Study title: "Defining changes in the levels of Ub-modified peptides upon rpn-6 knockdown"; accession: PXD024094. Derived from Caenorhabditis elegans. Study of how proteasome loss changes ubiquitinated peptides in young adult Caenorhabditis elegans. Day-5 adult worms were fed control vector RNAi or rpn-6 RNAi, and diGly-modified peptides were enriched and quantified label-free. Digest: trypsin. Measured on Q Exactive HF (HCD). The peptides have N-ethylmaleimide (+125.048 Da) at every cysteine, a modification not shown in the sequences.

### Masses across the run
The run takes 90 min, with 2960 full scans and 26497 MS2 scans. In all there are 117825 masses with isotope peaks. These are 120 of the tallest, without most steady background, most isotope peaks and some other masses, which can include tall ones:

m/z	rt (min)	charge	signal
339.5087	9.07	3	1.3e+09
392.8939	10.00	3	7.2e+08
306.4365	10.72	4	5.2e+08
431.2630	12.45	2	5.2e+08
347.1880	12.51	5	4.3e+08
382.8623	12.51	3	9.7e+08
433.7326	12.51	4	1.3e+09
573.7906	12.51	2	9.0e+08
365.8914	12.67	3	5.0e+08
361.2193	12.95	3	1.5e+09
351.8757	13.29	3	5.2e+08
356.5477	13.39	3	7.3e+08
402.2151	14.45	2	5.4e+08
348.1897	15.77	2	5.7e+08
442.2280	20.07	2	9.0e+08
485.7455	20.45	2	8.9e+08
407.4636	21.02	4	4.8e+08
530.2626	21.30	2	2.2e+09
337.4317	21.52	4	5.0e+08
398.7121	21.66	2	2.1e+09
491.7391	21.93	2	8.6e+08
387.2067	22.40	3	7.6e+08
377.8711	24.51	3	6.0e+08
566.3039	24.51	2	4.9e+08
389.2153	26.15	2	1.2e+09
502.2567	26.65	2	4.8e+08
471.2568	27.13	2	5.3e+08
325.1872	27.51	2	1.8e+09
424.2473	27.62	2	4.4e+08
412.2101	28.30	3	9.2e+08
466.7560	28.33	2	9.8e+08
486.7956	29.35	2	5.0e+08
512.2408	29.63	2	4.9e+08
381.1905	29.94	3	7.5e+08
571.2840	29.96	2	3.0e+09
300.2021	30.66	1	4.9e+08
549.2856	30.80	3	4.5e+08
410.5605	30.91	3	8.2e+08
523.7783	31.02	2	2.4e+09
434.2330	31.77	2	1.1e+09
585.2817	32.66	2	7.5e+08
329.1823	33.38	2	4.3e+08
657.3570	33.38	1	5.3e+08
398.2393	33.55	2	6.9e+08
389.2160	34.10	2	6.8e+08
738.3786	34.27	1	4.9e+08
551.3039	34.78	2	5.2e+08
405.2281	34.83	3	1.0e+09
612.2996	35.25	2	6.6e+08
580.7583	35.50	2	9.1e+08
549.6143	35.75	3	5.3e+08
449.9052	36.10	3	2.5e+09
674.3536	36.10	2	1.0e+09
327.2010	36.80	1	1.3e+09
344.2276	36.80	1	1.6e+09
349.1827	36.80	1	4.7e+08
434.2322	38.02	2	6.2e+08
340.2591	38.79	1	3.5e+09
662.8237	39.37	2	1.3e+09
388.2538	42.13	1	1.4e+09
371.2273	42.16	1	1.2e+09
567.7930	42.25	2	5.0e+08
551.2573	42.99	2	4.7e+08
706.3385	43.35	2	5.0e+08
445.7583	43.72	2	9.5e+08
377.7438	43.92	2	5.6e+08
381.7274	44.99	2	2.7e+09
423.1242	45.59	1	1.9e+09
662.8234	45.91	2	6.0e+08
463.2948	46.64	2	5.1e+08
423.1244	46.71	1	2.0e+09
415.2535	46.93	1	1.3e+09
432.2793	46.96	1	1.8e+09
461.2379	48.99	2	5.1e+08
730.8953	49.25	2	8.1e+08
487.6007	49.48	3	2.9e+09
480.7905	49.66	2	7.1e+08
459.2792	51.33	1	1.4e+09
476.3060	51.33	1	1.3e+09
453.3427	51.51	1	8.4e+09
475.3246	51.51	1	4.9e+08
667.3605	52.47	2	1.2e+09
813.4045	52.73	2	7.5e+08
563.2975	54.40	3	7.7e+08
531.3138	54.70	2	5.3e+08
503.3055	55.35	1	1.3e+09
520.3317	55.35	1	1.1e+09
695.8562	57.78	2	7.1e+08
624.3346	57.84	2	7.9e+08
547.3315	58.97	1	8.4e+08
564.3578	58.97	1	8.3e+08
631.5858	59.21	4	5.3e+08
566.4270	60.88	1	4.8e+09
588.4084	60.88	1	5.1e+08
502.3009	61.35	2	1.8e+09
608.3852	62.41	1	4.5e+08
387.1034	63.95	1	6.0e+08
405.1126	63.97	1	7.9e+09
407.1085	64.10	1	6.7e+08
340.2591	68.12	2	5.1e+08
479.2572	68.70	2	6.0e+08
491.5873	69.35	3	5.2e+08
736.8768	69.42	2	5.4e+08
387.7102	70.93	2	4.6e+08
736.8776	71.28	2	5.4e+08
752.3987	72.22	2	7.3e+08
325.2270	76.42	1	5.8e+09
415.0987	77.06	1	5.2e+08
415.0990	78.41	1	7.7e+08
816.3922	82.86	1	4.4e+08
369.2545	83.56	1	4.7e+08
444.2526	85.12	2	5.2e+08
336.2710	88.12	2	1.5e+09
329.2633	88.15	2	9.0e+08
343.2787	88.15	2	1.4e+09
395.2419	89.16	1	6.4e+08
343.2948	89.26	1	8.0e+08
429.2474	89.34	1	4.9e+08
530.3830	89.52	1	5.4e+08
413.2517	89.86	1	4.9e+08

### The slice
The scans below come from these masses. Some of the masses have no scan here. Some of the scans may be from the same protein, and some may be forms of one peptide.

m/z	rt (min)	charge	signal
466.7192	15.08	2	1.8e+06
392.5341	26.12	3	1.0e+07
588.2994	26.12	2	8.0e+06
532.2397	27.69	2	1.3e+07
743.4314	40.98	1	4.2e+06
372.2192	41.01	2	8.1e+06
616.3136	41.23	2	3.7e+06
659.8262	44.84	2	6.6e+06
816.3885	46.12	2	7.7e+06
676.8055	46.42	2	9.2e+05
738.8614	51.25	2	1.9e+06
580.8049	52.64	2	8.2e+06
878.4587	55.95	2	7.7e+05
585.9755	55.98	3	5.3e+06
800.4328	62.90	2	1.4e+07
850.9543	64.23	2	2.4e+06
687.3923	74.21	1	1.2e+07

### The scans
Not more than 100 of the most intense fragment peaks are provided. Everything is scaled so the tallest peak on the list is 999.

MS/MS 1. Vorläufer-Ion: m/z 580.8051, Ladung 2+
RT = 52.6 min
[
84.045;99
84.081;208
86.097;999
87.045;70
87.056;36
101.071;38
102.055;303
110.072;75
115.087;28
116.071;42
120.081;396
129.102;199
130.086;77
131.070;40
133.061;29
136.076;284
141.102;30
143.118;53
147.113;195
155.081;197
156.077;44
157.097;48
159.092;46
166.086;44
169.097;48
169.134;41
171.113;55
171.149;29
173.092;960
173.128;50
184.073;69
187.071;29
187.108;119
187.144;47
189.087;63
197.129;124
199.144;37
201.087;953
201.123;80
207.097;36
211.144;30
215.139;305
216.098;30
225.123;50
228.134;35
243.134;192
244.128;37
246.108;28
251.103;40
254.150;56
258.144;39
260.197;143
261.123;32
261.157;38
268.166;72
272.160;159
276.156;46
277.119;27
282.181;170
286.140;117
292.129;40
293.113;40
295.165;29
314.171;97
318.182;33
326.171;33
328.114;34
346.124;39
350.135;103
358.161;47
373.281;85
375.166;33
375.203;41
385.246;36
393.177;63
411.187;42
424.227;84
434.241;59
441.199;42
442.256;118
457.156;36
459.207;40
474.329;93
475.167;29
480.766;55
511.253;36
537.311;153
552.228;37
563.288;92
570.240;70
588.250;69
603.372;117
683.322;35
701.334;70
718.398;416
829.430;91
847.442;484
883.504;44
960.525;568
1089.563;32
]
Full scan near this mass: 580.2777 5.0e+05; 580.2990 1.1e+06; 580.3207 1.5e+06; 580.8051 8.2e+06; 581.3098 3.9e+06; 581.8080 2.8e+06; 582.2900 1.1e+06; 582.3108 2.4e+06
Marked peaks: [(147.113, "y1"), (260.197, "y2"), (373.281, "y3"), (474.329, "y4"), (603.372, "y5"), (718.398, "y6"), (847.442, "y7"), (424.227, "y7++"), (960.525, "y8"), (480.766, "y8++"), (1089.563, "y9"), (201.087, "b2"), (314.171, "b3"), (129.102, "y1-H2O"), (130.086, "y1-NH3"), (829.430, "y7-H2O"), (173.092, "a2"), (187.144, "internal TL-CO"), (197.129, "internal TL-H2O"), (215.139, "internal TL"), (225.123, "internal EL-H2O"), (243.134, "internal EL"), (328.114, "internal DET-H2O"), (346.124, "internal DET"), (358.161, "internal LED"), (459.207, "internal DETL"), (475.167, "internal EDET"), (84.045, "Imm-E-H2O"), (84.081, "Imm-K-NH3"), (86.097, "Imm-L/I"), (102.055, "Imm-E")]
Ranking:
  AELEDETLLK (99%)
Source protein: Nuclear anchorage protein 1 (anc-1, Q9N4M4)

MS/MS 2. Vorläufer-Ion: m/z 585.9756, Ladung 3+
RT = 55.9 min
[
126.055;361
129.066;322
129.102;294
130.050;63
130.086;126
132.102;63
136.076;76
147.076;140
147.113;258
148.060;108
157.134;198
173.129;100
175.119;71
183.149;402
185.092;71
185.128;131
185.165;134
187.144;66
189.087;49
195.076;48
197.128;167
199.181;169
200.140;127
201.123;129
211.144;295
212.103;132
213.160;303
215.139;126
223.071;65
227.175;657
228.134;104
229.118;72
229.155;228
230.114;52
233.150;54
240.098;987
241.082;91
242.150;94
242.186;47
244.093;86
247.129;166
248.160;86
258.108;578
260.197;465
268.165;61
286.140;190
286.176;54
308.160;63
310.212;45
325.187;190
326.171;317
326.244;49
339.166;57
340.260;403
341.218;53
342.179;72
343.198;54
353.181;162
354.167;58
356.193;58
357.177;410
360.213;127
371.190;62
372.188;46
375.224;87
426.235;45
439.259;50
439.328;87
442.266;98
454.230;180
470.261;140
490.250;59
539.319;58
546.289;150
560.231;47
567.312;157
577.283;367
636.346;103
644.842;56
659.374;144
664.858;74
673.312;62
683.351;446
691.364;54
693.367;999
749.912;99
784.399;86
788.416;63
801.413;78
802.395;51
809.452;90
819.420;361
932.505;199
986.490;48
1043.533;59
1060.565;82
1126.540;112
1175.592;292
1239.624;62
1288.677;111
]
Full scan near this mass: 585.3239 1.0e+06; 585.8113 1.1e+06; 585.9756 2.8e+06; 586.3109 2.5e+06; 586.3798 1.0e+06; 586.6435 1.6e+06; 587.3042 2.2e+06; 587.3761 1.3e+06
Marked peaks: [(147.113, "y1"), (260.197, "y2"), (375.224, "y3"), (490.250, "y4"), (577.283, "y5"), (819.420, "y6"), (932.505, "y7"), (1060.565, "y8"), (1175.592, "y9"), (1288.677, "y10"), (644.842, "y10++"), (693.367, "y11++"), (749.912, "y12++"), (258.108, "b2"), (371.190, "b3"), (129.102, "y1-H2O"), (130.086, "y1-NH3"), (242.186, "y2-H2O"), (801.413, "y6-H2O"), (802.395, "y6-NH3"), (1043.533, "y8-NH3"), (240.098, "b2-H2O"), (241.082, "b2-NH3"), (353.181, "b3-H2O"), (354.167, "b3-NH3"), (230.114, "a2"), (343.198, "a3"), (326.171, "internal PLD"), (357.177, "internal LDQ"), (454.230, "internal PLDQ"), (470.261, "internal LDQL"), (560.231, "internal K[GG]SDD"), (567.312, "internal PLDQL"), (809.452, "internal PLDQLK[GG]")]
Ranking:
  EQIPLDQLK[GG]SDDLK (99%)
Source protein: Nuclear anchorage protein 1 (anc-1, Q9N4M4)

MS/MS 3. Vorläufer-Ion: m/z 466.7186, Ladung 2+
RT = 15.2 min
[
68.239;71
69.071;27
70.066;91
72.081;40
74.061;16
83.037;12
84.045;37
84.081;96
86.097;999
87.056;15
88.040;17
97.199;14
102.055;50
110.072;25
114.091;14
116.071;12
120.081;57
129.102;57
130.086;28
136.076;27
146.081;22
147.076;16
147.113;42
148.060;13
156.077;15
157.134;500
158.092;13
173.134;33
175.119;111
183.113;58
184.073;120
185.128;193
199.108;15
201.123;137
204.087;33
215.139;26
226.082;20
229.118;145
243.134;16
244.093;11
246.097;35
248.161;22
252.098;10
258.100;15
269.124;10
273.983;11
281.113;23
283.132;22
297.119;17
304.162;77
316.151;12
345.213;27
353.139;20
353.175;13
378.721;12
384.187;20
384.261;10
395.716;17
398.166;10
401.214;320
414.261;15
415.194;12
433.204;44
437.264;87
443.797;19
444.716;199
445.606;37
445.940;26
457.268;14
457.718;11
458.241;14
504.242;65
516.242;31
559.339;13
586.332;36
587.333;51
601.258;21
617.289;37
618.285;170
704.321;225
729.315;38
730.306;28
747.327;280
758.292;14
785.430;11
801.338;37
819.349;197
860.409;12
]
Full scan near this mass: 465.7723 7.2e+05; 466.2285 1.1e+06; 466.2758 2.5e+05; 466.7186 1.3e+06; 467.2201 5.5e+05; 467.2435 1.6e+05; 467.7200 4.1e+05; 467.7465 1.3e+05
Marked peaks: [(175.119, "y1"), (304.162, "y2"), (401.214, "y3"), (516.242, "y4"), (617.289, "y5"), (704.321, "y6"), (819.349, "y7"), (229.118, "b2"), (316.151, "b3"), (158.092, "y1-NH3"), (384.187, "y3-NH3"), (801.338, "y7-H2O"), (201.123, "a2"), (457.718, "parent-H2O++"), (70.066, "Imm-P"), (74.061, "Imm-T"), (84.045, "Imm-E-H2O"), (86.097, "Imm-L/I"), (88.040, "Imm-D"), (102.055, "Imm-E")]
Ranking:
  IDSTDPER (99%)
Source protein: Nuclear anchorage protein 1 (anc-1, Q9N4M4)

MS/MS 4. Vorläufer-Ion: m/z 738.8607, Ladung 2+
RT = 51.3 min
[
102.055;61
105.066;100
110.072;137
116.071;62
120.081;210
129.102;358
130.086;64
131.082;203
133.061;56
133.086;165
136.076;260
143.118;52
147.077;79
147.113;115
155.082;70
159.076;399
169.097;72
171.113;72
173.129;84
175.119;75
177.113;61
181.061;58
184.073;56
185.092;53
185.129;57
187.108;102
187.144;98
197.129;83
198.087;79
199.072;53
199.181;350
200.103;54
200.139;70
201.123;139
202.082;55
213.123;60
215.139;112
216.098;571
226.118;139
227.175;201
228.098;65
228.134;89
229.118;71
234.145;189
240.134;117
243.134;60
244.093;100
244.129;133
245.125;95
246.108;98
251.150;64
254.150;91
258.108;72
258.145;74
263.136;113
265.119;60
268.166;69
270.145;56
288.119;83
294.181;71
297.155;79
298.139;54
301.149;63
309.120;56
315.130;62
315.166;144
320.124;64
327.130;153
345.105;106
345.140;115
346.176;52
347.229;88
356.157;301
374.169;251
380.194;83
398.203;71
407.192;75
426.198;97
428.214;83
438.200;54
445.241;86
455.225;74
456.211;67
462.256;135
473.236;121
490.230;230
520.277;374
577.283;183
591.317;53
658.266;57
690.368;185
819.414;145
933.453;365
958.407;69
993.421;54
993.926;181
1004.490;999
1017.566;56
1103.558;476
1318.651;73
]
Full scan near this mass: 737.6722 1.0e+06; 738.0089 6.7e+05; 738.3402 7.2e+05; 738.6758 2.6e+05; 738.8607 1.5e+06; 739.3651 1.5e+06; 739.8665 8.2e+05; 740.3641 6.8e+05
Marked peaks: [(147.113, "y1"), (234.145, "y2"), (347.229, "y3"), (462.256, "y4"), (577.283, "y5"), (690.368, "y6"), (819.414, "y7"), (933.453, "y8"), (1004.490, "y9"), (1103.558, "y10"), (1318.651, "y12"), (159.076, "b2"), (246.108, "b3"), (374.169, "b4"), (473.236, "b5"), (129.102, "y1-H2O"), (130.086, "y1-NH3"), (228.098, "b3-H2O"), (356.157, "b4-H2O"), (455.225, "b5-H2O"), (456.211, "b5-NH3"), (131.082, "a2"), (445.241, "a5"), (297.155, "internal SQV-H2O"), (315.130, "internal ANE"), (315.166, "internal SQV"), (428.214, "internal ANEI"), (102.055, "Imm-E")]
Ranking:
  SASQVANEIDDISK (99%)
Source protein: Nuclear anchorage protein 1 (anc-1, Q9N4M4)

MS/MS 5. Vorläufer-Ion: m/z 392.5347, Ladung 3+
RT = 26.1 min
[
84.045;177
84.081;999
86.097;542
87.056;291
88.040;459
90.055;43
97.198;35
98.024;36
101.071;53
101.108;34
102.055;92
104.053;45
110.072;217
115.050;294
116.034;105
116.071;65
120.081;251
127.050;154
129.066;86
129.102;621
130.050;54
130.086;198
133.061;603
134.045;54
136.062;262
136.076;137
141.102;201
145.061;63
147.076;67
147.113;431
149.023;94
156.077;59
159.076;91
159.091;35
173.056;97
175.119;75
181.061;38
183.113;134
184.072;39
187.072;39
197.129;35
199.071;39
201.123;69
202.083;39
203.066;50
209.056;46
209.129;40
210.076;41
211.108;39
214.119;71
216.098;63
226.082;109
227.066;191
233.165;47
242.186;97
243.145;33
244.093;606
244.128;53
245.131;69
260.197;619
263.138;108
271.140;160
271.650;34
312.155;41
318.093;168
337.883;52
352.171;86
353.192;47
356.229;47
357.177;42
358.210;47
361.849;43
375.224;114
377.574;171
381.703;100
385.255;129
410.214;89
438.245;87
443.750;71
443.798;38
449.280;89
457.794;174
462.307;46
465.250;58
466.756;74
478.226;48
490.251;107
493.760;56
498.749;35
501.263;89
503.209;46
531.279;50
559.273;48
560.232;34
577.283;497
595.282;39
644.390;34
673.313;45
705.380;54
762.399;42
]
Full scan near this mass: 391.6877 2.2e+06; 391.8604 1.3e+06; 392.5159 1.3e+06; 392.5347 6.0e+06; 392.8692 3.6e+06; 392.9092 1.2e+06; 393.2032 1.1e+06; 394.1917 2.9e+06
Compared with scan 2, the neutral mass is about 580.32 Da lighter. Recurring here: scan 2's y1, y2, y3, y4 and y5.
Marked peaks: [(147.113, "y1"), (260.197, "y2"), (375.224, "y3"), (490.251, "y4"), (577.283, "y5"), (410.214, "y6++"), (466.756, "y7++"), (244.093, "b2"), (357.177, "b3"), (129.102, "y1-H2O"), (130.086, "y1-NH3"), (242.186, "y2-H2O"), (559.273, "y5-H2O"), (226.082, "b2-H2O"), (227.066, "b2-NH3"), (88.040, "a1"), (216.098, "a2"), (318.093, "internal SDD"), (560.232, "internal K[GG]SDD"), (84.045, "Imm-Q-NH3"), (84.081, "Imm-K-NH3"), (86.097, "Imm-L/I"), (101.071, "Imm-Q"), (101.108, "Imm-K")]
Ranking:
  DQLK[GG]SDDLK (99%)
Source protein: Nuclear anchorage protein 1 (anc-1, Q9N4M4)

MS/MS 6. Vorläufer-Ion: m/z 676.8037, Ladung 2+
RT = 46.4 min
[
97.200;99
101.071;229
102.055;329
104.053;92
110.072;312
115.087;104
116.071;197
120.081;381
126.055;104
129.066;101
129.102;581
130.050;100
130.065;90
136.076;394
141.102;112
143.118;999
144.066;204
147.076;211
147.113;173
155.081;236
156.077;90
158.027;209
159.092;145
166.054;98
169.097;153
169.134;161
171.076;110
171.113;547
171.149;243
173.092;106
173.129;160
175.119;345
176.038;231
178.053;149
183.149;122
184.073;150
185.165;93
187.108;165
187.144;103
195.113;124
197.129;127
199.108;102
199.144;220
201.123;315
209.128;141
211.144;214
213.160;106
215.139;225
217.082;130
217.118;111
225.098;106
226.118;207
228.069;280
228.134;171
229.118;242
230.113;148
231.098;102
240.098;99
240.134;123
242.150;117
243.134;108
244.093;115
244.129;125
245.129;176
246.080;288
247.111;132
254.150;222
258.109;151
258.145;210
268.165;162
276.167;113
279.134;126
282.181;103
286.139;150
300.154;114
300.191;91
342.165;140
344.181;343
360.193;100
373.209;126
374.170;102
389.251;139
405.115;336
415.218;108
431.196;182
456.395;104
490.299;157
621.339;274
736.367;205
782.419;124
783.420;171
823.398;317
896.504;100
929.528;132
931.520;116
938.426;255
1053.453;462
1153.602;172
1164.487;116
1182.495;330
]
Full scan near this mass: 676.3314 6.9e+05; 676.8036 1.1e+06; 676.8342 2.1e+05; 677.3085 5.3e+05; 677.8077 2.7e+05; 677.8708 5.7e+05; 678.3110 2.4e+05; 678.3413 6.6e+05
Marked peaks: [(175.119, "y1"), (276.167, "y2"), (389.251, "y3"), (490.299, "y4"), (621.339, "y5"), (736.367, "y6"), (823.398, "y7"), (938.426, "y8"), (1053.453, "y9"), (1182.495, "y10"), (171.113, "b2"), (300.154, "b3"), (1164.487, "y10-H2O"), (143.118, "a2"), (102.055, "Imm-E"), (104.053, "Imm-M")]
Ranking:
  GLEDDSDMTLTR (99%)
Source protein: Ubiquitin-conjugating enzyme E2 variant 1 (uev-1, O45495)

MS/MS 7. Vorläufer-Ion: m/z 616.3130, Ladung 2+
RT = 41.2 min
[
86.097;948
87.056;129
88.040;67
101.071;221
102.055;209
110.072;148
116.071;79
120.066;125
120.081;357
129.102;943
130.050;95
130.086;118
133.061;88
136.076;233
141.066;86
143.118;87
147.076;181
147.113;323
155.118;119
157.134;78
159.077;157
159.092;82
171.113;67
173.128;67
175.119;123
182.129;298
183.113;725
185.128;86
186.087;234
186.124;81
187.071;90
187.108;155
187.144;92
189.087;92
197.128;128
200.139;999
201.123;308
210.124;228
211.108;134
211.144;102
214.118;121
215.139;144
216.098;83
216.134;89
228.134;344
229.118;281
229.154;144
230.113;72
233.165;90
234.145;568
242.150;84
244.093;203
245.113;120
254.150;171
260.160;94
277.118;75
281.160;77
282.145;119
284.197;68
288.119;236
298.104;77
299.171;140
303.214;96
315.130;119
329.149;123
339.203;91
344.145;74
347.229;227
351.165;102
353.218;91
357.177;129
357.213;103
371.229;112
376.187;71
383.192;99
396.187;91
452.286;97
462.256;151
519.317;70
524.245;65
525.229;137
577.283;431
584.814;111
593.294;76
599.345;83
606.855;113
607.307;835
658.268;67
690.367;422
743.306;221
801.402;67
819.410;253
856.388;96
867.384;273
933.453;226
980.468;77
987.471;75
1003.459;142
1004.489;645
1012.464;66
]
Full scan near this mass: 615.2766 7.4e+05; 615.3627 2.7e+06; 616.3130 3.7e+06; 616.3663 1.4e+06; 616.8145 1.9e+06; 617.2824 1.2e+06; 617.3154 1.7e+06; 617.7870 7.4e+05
Relative to scan 4, the neutral mass is about 245.10 Da lighter. Shared peaks include scan 4's y2, y3, y4, y5, y6, y7, y8 and y9. Moved by the same mass: that scan's b5 to 228.134 (b2 here).
Marked peaks: [(147.113, "y1"), (234.145, "y2"), (347.229, "y3"), (462.256, "y4"), (577.283, "y5"), (690.367, "y6"), (819.410, "y7"), (933.453, "y8"), (1004.489, "y9"), (228.134, "b2"), (299.171, "b3"), (129.102, "y1-H2O"), (130.086, "y1-NH3"), (216.134, "y2-H2O"), (801.402, "y7-H2O"), (987.471, "y9-NH3"), (210.124, "b2-H2O"), (211.108, "b2-NH3"), (281.160, "b3-H2O"), (282.145, "b3-NH3"), (396.187, "b4-NH3"), (524.245, "b5-H2O"), (525.229, "b5-NH3"), (867.384, "b8-H2O"), (980.468, "b9-H2O"), (101.071, "a1"), (200.139, "a2"), (607.307, "parent-H2O++"), (143.118, "internal VA-CO"), (171.113, "internal VA"), (173.128, "internal IS-CO"), (183.113, "internal IS-H2O"), (186.087, "internal AN"), (201.123, "internal IS"), (216.098, "internal NE-CO"), (229.118, "internal ID"), (244.093, "internal NE"), (315.130, "internal ANE"), (344.145, "internal IDD"), (357.177, "internal NEI"), (86.097, "Imm-L/I"), (87.056, "Imm-N"), (88.040, "Imm-D"), (102.055, "Imm-E")]
Ranking:
  QVANEIDDISK (99%)
Source protein: Nuclear anchorage protein 1 (anc-1, Q9N4M4)

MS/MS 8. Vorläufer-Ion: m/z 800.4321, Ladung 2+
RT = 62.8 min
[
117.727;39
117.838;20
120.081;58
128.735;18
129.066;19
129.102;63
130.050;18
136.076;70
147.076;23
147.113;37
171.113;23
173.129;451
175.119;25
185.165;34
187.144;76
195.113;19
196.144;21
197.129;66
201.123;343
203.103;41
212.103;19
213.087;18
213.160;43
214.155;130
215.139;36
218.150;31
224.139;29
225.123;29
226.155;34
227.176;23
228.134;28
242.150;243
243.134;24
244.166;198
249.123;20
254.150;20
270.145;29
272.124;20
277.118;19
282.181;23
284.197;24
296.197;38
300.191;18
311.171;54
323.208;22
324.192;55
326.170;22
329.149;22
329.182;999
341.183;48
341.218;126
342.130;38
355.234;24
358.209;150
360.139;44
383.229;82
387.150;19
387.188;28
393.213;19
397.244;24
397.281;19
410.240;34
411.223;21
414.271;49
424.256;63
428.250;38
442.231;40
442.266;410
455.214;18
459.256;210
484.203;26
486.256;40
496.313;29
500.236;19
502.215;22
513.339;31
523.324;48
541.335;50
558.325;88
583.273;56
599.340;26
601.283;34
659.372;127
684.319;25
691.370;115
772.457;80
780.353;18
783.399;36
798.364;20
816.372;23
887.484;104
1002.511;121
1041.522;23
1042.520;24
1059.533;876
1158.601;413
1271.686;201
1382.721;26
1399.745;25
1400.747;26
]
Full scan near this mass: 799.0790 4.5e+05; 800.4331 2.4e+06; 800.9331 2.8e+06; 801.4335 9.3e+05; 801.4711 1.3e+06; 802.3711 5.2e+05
Marked peaks: [(147.113, "y1"), (244.166, "y2"), (358.209, "y3"), (459.256, "y4"), (558.325, "y5"), (659.372, "y6"), (772.457, "y7"), (887.484, "y8"), (1002.511, "y9"), (1059.533, "y10"), (1158.601, "y11"), (1271.686, "y12"), (1399.745, "y13"), (201.123, "b2"), (329.182, "b3"), (442.266, "b4"), (541.335, "b5"), (129.102, "y1-H2O"), (226.155, "y2-H2O"), (341.183, "y3-NH3"), (442.231, "y4-NH3"), (1041.522, "y10-H2O"), (1382.721, "y13-NH3"), (691.370, "y13-H2O++"), (311.171, "b3-H2O"), (424.256, "b4-H2O"), (523.324, "b5-H2O"), (173.129, "a2"), (414.271, "a4"), (513.339, "a5"), (185.165, "internal LV-CO"), (187.144, "internal LT-CO"), (197.129, "internal LT-H2O"), (212.103, "internal NP"), (213.160, "internal LV"), (214.155, "internal IQ-CO"), (215.139, "internal LT"), (242.150, "internal IQ"), (272.124, "internal VGD"), (341.218, "internal QLV"), (355.234, "internal IQL"), (387.150, "internal VGDD"), (1042.520, "y10-H2O iso1"), (1400.747, "y13 iso1")]
Ranking:
  SIQLVGDDLTVTNPK (99%)
Source protein: Enolase (enol-1, Q27527)

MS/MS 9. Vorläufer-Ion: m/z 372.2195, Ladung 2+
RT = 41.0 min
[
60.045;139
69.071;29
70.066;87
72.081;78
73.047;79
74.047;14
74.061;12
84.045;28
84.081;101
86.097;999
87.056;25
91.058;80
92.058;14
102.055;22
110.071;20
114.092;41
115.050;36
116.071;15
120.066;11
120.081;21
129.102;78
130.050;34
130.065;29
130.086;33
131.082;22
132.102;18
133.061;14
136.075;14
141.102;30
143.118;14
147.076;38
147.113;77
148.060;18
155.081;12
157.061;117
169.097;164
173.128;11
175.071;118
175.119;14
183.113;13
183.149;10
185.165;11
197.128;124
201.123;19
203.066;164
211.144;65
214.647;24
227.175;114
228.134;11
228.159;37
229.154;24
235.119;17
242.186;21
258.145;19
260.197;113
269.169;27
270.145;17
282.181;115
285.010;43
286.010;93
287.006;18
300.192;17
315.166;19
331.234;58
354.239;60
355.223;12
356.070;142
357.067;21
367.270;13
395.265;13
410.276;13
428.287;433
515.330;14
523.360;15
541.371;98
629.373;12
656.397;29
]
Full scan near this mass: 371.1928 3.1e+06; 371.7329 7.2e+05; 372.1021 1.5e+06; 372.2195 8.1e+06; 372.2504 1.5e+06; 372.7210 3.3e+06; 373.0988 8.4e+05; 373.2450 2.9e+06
Marked peaks: [(147.113, "y1"), (260.197, "y2"), (331.234, "y3"), (428.287, "y4"), (214.647, "y4++"), (541.371, "y5"), (656.397, "y6"), (203.066, "b2"), (129.102, "y1-H2O"), (130.086, "y1-NH3"), (242.186, "y2-H2O"), (410.276, "y4-H2O"), (60.045, "a1"), (175.071, "a2"), (141.102, "internal PA-CO"), (169.097, "internal PA"), (183.149, "internal IP-CO"), (211.144, "internal IP"), (282.181, "internal IPA"), (395.265, "internal IPAL"), (70.066, "Imm-P"), (84.081, "Imm-K-NH3"), (86.097, "Imm-L/I")]
Ranking:
  SDIPALK (99%)
Source protein: Nuclear anchorage protein 1 (anc-1, Q9N4M4) (or a close relative)

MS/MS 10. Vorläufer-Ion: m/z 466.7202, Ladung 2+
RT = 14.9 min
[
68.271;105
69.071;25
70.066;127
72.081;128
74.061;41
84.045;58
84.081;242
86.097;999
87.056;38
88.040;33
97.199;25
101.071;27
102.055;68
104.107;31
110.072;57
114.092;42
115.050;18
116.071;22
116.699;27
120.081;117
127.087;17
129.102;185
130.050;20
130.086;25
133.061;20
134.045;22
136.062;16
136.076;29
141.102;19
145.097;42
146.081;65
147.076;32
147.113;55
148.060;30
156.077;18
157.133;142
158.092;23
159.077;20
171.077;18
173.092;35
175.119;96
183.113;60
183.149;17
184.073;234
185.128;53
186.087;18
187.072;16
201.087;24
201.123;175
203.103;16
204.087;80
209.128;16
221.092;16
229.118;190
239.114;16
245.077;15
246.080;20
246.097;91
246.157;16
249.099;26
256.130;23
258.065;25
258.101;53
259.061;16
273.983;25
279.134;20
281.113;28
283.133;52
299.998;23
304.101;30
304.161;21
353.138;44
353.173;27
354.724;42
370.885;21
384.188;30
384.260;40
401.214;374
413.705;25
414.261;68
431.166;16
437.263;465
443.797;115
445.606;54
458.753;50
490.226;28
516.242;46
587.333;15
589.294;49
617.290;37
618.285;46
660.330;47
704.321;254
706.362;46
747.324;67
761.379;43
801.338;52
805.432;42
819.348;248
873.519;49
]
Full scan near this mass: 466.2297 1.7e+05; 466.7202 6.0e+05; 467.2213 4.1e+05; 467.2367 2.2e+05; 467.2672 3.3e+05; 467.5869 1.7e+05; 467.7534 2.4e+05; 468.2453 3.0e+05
The same precursor as scan 3 and at about the same time. Shared peaks include that scan's b2, y1, y2, y3, y4, y5, y6 and y7.
Marked peaks: [(175.119, "y1"), (304.161, "y2"), (401.214, "y3"), (516.242, "y4"), (617.290, "y5"), (704.321, "y6"), (819.348, "y7"), (229.118, "b2"), (158.092, "y1-NH3"), (384.188, "y3-NH3"), (801.338, "y7-H2O"), (201.123, "a2"), (70.066, "Imm-P"), (74.061, "Imm-T"), (84.045, "Imm-E-H2O"), (86.097, "Imm-L/I"), (88.040, "Imm-D"), (102.055, "Imm-E")]
Ranking:
  IDSTDPER (99%)
Source protein: Nuclear anchorage protein 1 (anc-1, Q9N4M4)

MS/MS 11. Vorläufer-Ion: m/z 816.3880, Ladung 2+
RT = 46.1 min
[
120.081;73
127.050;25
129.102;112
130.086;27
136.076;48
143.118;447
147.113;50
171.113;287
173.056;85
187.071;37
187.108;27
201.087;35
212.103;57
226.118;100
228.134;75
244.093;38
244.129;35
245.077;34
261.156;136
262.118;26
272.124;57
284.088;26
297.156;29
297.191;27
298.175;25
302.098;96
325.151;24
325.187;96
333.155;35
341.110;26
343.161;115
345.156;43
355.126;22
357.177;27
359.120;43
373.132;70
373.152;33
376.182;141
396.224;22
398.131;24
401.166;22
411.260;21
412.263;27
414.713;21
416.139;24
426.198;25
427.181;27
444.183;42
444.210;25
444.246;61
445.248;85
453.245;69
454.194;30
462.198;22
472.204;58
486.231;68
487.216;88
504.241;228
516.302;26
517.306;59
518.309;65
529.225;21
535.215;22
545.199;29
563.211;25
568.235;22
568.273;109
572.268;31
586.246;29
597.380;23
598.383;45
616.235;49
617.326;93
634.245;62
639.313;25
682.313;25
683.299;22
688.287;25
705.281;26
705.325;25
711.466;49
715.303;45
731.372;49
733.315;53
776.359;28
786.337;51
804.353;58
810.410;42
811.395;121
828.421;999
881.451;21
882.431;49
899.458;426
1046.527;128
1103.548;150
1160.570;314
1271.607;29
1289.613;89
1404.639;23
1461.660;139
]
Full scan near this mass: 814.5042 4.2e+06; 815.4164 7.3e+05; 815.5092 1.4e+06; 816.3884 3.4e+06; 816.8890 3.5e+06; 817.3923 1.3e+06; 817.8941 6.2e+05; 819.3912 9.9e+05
Marked peaks: [(147.113, "y1"), (261.156, "y2"), (376.182, "y3"), (504.241, "y4"), (617.326, "y5"), (731.372, "y6"), (828.421, "y7"), (899.458, "y8"), (1046.527, "y9"), (1103.548, "y10"), (1160.570, "y11"), (1289.613, "y12"), (1404.639, "y13"), (1461.660, "y14"), (171.113, "b2"), (228.134, "b3"), (343.161, "b4"), (472.204, "b5"), (529.225, "b6"), (586.246, "b7"), (733.315, "b8"), (804.353, "b9"), (129.102, "y1-H2O"), (130.086, "y1-NH3"), (244.129, "y2-NH3"), (486.231, "y4-H2O"), (487.216, "y4-NH3"), (810.410, "y7-H2O"), (811.395, "y7-NH3"), (881.451, "y8-H2O"), (882.431, "y8-NH3"), (1271.607, "y12-H2O"), (325.151, "b4-H2O"), (454.194, "b5-H2O"), (568.235, "b7-H2O"), (715.303, "b8-H2O"), (786.337, "b9-H2O"), (143.118, "a2"), (444.210, "a5"), (705.325, "a8"), (776.359, "a9"), (173.056, "internal GD"), (187.071, "internal EG"), (212.103, "internal PN"), (244.093, "internal QD"), (245.077, "internal DE"), (262.118, "internal GGF"), (272.124, "internal VGD"), (284.088, "internal GDE-H2O"), (302.098, "internal GDE"), (325.187, "internal PNI"), (333.155, "internal GGFA"), (357.177, "internal IQD"), (359.120, "internal GDEG"), (396.224, "internal APNI"), (401.166, "internal VGDE"), (453.245, "internal PNIQ"), (568.273, "internal PNIQD"), (682.313, "internal PNIQDN"), (120.081, "Imm-F")]
Ranking:
  AVGDEGGFAPNIQDNK (99%)
Source protein: Enolase (enol-1, Q27527)

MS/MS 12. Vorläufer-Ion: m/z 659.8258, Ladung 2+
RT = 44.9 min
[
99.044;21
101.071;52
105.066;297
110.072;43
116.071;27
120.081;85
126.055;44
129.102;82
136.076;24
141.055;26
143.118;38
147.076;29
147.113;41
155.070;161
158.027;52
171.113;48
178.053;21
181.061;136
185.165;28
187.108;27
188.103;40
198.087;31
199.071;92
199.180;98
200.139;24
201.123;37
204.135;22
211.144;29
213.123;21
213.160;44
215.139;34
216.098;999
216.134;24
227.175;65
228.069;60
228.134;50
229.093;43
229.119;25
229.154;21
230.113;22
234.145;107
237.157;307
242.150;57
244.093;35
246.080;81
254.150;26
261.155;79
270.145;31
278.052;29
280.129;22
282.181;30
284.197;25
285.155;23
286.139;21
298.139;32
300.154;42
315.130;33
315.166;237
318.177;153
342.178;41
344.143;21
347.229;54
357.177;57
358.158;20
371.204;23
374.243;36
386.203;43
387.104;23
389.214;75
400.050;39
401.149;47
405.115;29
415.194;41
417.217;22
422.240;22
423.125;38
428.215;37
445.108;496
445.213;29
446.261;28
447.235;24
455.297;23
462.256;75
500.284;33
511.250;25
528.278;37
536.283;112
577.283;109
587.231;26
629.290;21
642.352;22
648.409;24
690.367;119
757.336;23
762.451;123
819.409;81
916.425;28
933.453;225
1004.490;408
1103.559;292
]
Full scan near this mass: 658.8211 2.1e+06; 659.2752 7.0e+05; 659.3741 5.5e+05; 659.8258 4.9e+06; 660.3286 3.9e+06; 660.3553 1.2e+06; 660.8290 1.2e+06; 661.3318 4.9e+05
Relative to scan 7, this peptide measures about 87.03 Da heavier. Shared peaks include that scan's y2, y3, y4, y5, y6, y7, y8 and y9. Shifted by that mass: scan 7's b2 to 315.166 (b3 here), b3 to 386.203 (b4 here).
Marked peaks: [(147.113, "y1"), (234.145, "y2"), (347.229, "y3"), (462.256, "y4"), (577.283, "y5"), (690.367, "y6"), (819.409, "y7"), (933.453, "y8"), (1004.490, "y9"), (1103.559, "y10"), (216.098, "b2"), (315.166, "b3"), (386.203, "b4"), (629.290, "b6"), (129.102, "y1-H2O"), (216.134, "y2-H2O"), (916.425, "y8-NH3"), (198.087, "b2-H2O"), (199.071, "b2-NH3"), (298.139, "b3-NH3"), (188.103, "a2"), (143.118, "internal VA-CO"), (171.113, "internal VA"), (200.139, "internal QV-CO"), (201.123, "internal IS"), (228.134, "internal QV"), (229.119, "internal ID"), (244.093, "internal NE"), (285.155, "internal VAN"), (315.130, "internal ANE"), (344.143, "internal IDD"), (357.177, "internal NEI"), (358.158, "internal EID"), (428.215, "internal ANEI"), (101.071, "Imm-Q")]
Ranking:
  SQVANEIDDISK (99%)
Source protein: Nuclear anchorage protein 1 (anc-1, Q9N4M4)

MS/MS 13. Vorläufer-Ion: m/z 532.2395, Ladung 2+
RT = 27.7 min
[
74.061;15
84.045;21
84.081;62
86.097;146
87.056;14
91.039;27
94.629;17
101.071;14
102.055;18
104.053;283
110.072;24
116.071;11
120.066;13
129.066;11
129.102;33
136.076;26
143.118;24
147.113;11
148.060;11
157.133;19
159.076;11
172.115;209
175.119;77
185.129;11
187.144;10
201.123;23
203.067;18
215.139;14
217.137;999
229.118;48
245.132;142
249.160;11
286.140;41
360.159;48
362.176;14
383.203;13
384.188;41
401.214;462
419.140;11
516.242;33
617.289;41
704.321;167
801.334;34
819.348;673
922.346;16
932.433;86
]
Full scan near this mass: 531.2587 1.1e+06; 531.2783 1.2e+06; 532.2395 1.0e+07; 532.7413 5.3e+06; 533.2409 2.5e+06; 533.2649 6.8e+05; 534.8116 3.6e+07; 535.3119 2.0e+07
Against scan 10, this peptide measures about 131.04 Da heavier. The peaks in common include scan 10's y1, y3, y4, y5, y6 and y7. Shifted by that mass: that scan's b2 to 360.159 (b3 here).
Marked peaks: [(175.119, "y1"), (401.214, "y3"), (516.242, "y4"), (617.289, "y5"), (704.321, "y6"), (819.348, "y7"), (932.433, "y8"), (245.132, "b2"), (360.159, "b3"), (383.203, "y3-H2O"), (384.188, "y3-NH3"), (801.334, "y7-H2O"), (217.137, "a2"), (201.123, "internal ID-CO"), (203.067, "internal DS"), (229.118, "internal ID"), (419.140, "internal DSTD"), (74.061, "Imm-T"), (84.045, "Imm-E-H2O"), (86.097, "Imm-L/I"), (102.055, "Imm-E"), (104.053, "Imm-M")]
Ranking:
  MIDSTDPER (99%)
Source protein: Nuclear anchorage protein 1 (anc-1, Q9N4M4)

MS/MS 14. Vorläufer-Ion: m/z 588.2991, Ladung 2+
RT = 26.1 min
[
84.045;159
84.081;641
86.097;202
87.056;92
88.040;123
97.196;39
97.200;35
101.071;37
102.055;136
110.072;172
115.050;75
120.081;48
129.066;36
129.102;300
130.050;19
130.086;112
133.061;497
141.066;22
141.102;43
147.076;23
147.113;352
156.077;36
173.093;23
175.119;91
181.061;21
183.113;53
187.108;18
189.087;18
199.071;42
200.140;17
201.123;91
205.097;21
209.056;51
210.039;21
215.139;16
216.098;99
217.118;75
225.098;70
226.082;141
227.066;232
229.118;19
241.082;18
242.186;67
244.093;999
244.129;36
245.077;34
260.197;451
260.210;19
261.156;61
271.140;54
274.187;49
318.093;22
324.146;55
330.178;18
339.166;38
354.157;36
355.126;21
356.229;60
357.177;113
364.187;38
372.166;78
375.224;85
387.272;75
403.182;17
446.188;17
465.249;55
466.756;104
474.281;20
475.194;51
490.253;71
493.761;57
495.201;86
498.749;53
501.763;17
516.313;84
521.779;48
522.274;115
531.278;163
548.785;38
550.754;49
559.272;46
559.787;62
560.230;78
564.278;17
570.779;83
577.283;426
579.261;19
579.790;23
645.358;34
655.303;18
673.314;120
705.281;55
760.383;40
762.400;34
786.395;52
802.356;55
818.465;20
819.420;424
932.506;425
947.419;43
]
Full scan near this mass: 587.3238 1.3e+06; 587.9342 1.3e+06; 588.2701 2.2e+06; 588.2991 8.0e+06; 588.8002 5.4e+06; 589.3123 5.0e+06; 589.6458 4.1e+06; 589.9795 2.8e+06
The same neutral mass as scan 5, at another charge and at about the same time. Recurring here: scan 5's b2, b3, y1, y2, y3, y4, y5 and y7++.
Marked peaks: [(147.113, "y1"), (260.197, "y2"), (375.224, "y3"), (490.253, "y4"), (577.283, "y5"), (819.420, "y6"), (932.506, "y7"), (466.756, "y7++"), (244.093, "b2"), (357.177, "b3"), (129.102, "y1-H2O"), (130.086, "y1-NH3"), (242.186, "y2-H2O"), (559.272, "y5-H2O"), (521.779, "y8-H2O++"), (522.274, "y8-NH3++"), (226.082, "b2-H2O"), (227.066, "b2-NH3"), (339.166, "b3-H2O"), (88.040, "a1"), (216.098, "a2"), (579.790, "parent-NH3++"), (201.123, "internal DL-CO"), (229.118, "internal DL"), (318.093, "internal SDD"), (330.178, "internal K[GG]S"), (356.229, "internal LK[GG]"), (560.230, "internal K[GG]SDD"), (84.045, "Imm-Q-NH3"), (84.081, "Imm-K-NH3"), (86.097, "Imm-L/I"), (101.071, "Imm-Q")]
Ranking:
  DQLK[GG]SDDLK (99%)
Source protein: Nuclear anchorage protein 1 (anc-1, Q9N4M4)

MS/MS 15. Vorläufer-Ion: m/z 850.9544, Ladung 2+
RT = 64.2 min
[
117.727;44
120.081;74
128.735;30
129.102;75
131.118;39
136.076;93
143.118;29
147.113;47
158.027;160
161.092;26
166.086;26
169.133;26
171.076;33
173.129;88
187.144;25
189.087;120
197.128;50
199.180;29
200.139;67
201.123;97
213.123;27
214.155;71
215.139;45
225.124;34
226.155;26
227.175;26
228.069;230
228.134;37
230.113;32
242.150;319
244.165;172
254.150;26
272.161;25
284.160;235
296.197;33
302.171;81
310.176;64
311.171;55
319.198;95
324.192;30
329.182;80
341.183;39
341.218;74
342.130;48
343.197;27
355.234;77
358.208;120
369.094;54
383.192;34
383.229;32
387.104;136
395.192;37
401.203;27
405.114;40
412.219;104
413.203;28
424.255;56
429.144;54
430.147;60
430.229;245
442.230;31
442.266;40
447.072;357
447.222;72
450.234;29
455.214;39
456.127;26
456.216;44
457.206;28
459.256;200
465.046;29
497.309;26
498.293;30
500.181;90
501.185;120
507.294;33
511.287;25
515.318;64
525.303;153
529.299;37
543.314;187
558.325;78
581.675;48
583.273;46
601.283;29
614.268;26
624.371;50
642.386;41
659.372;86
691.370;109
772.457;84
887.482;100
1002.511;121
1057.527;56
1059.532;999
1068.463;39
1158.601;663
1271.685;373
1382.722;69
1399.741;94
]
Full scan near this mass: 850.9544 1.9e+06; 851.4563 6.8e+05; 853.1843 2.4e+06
Relative to scan 8, this peptide measures about 101.04 Da heavier. Recurring here: that scan's y6, y7, y8, y9, y10, y11, y12 and y13. Shifted by that mass: that scan's b2 to 302.171 (b3 here), b3 to 430.229 (b4 here), b4 to 543.314 (b5 here), b5 to 642.386 (b6 here).
Marked peaks: [(147.113, "y1"), (244.165, "y2"), (358.208, "y3"), (459.256, "y4"), (558.325, "y5"), (659.372, "y6"), (772.457, "y7"), (887.482, "y8"), (1002.511, "y9"), (1059.532, "y10"), (1158.601, "y11"), (1271.685, "y12"), (1399.741, "y13"), (189.087, "b2"), (302.171, "b3"), (430.229, "b4"), (543.314, "b5"), (642.386, "b6"), (129.102, "y1-H2O"), (226.155, "y2-H2O"), (341.183, "y3-NH3"), (442.230, "y4-NH3"), (1382.722, "y13-NH3"), (691.370, "y13-H2O++"), (171.076, "b2-H2O"), (284.160, "b3-H2O"), (412.219, "b4-H2O"), (413.203, "b4-NH3"), (525.303, "b5-H2O"), (624.371, "b6-H2O"), (161.092, "a2"), (515.318, "a5"), (173.129, "internal SI-CO"), (187.144, "internal LT-CO"), (197.128, "internal LT-H2O"), (201.123, "internal SI"), (214.155, "internal IQ-CO"), (215.139, "internal LT"), (242.150, "internal IQ"), (311.171, "internal SIQ-H2O"), (329.182, "internal SIQ"), (341.218, "internal QLV"), (355.234, "internal IQL"), (442.266, "internal SIQL")]
Ranking:
  TSIQLVGDDLTVTNPK (99%)
Source protein: Enolase (enol-1, Q27527)

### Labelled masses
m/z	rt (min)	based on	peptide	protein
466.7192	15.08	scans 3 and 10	IDSTDPER	anc-1
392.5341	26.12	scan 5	DQLK[GG]SDDLK	anc-1
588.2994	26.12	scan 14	DQLK[GG]SDDLK	anc-1
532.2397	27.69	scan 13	MIDSTDPER	anc-1
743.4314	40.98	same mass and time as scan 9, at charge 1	SDIPALK	anc-1 (or a close relative)
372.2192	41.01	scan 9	SDIPALK	anc-1 (or a close relative)
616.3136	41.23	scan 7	QVANEIDDISK	anc-1
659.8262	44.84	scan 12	SQVANEIDDISK	anc-1
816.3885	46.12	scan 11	AVGDEGGFAPNIQDNK	enol-1
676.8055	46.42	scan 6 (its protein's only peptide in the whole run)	GLEDDSDMTLTR	uev-1 (rests on one peptide)
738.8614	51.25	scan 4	SASQVANEIDDISK	anc-1
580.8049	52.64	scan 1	AELEDETLLK	anc-1
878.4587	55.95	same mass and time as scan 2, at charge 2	EQIPLDQLK[GG]SDDLK	anc-1
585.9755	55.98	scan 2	EQIPLDQLK[GG]SDDLK	anc-1
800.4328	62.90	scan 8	SIQLVGDDLTVTNPK	enol-1
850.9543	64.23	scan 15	TSIQLVGDDLTVTNPK	enol-1
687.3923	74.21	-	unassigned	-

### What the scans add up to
- Scans 1, 2, 3, 4, 5, 7, 9, 10, 12, 13 and 14: 9 peptides of Nuclear anchorage protein 1 (anc-1, Q9N4M4). These scans cover residues 3735-3744, 3746-3768, 3777-3783 and 3851-3864 of its 8545 residues. 1 of the peptides could also come from a close relative.
- Scans 8, 11 and 15: 3 peptides of Enolase (enol-1, Q27527). These scans cover residues 206-221 and 312-327 of its 434 residues.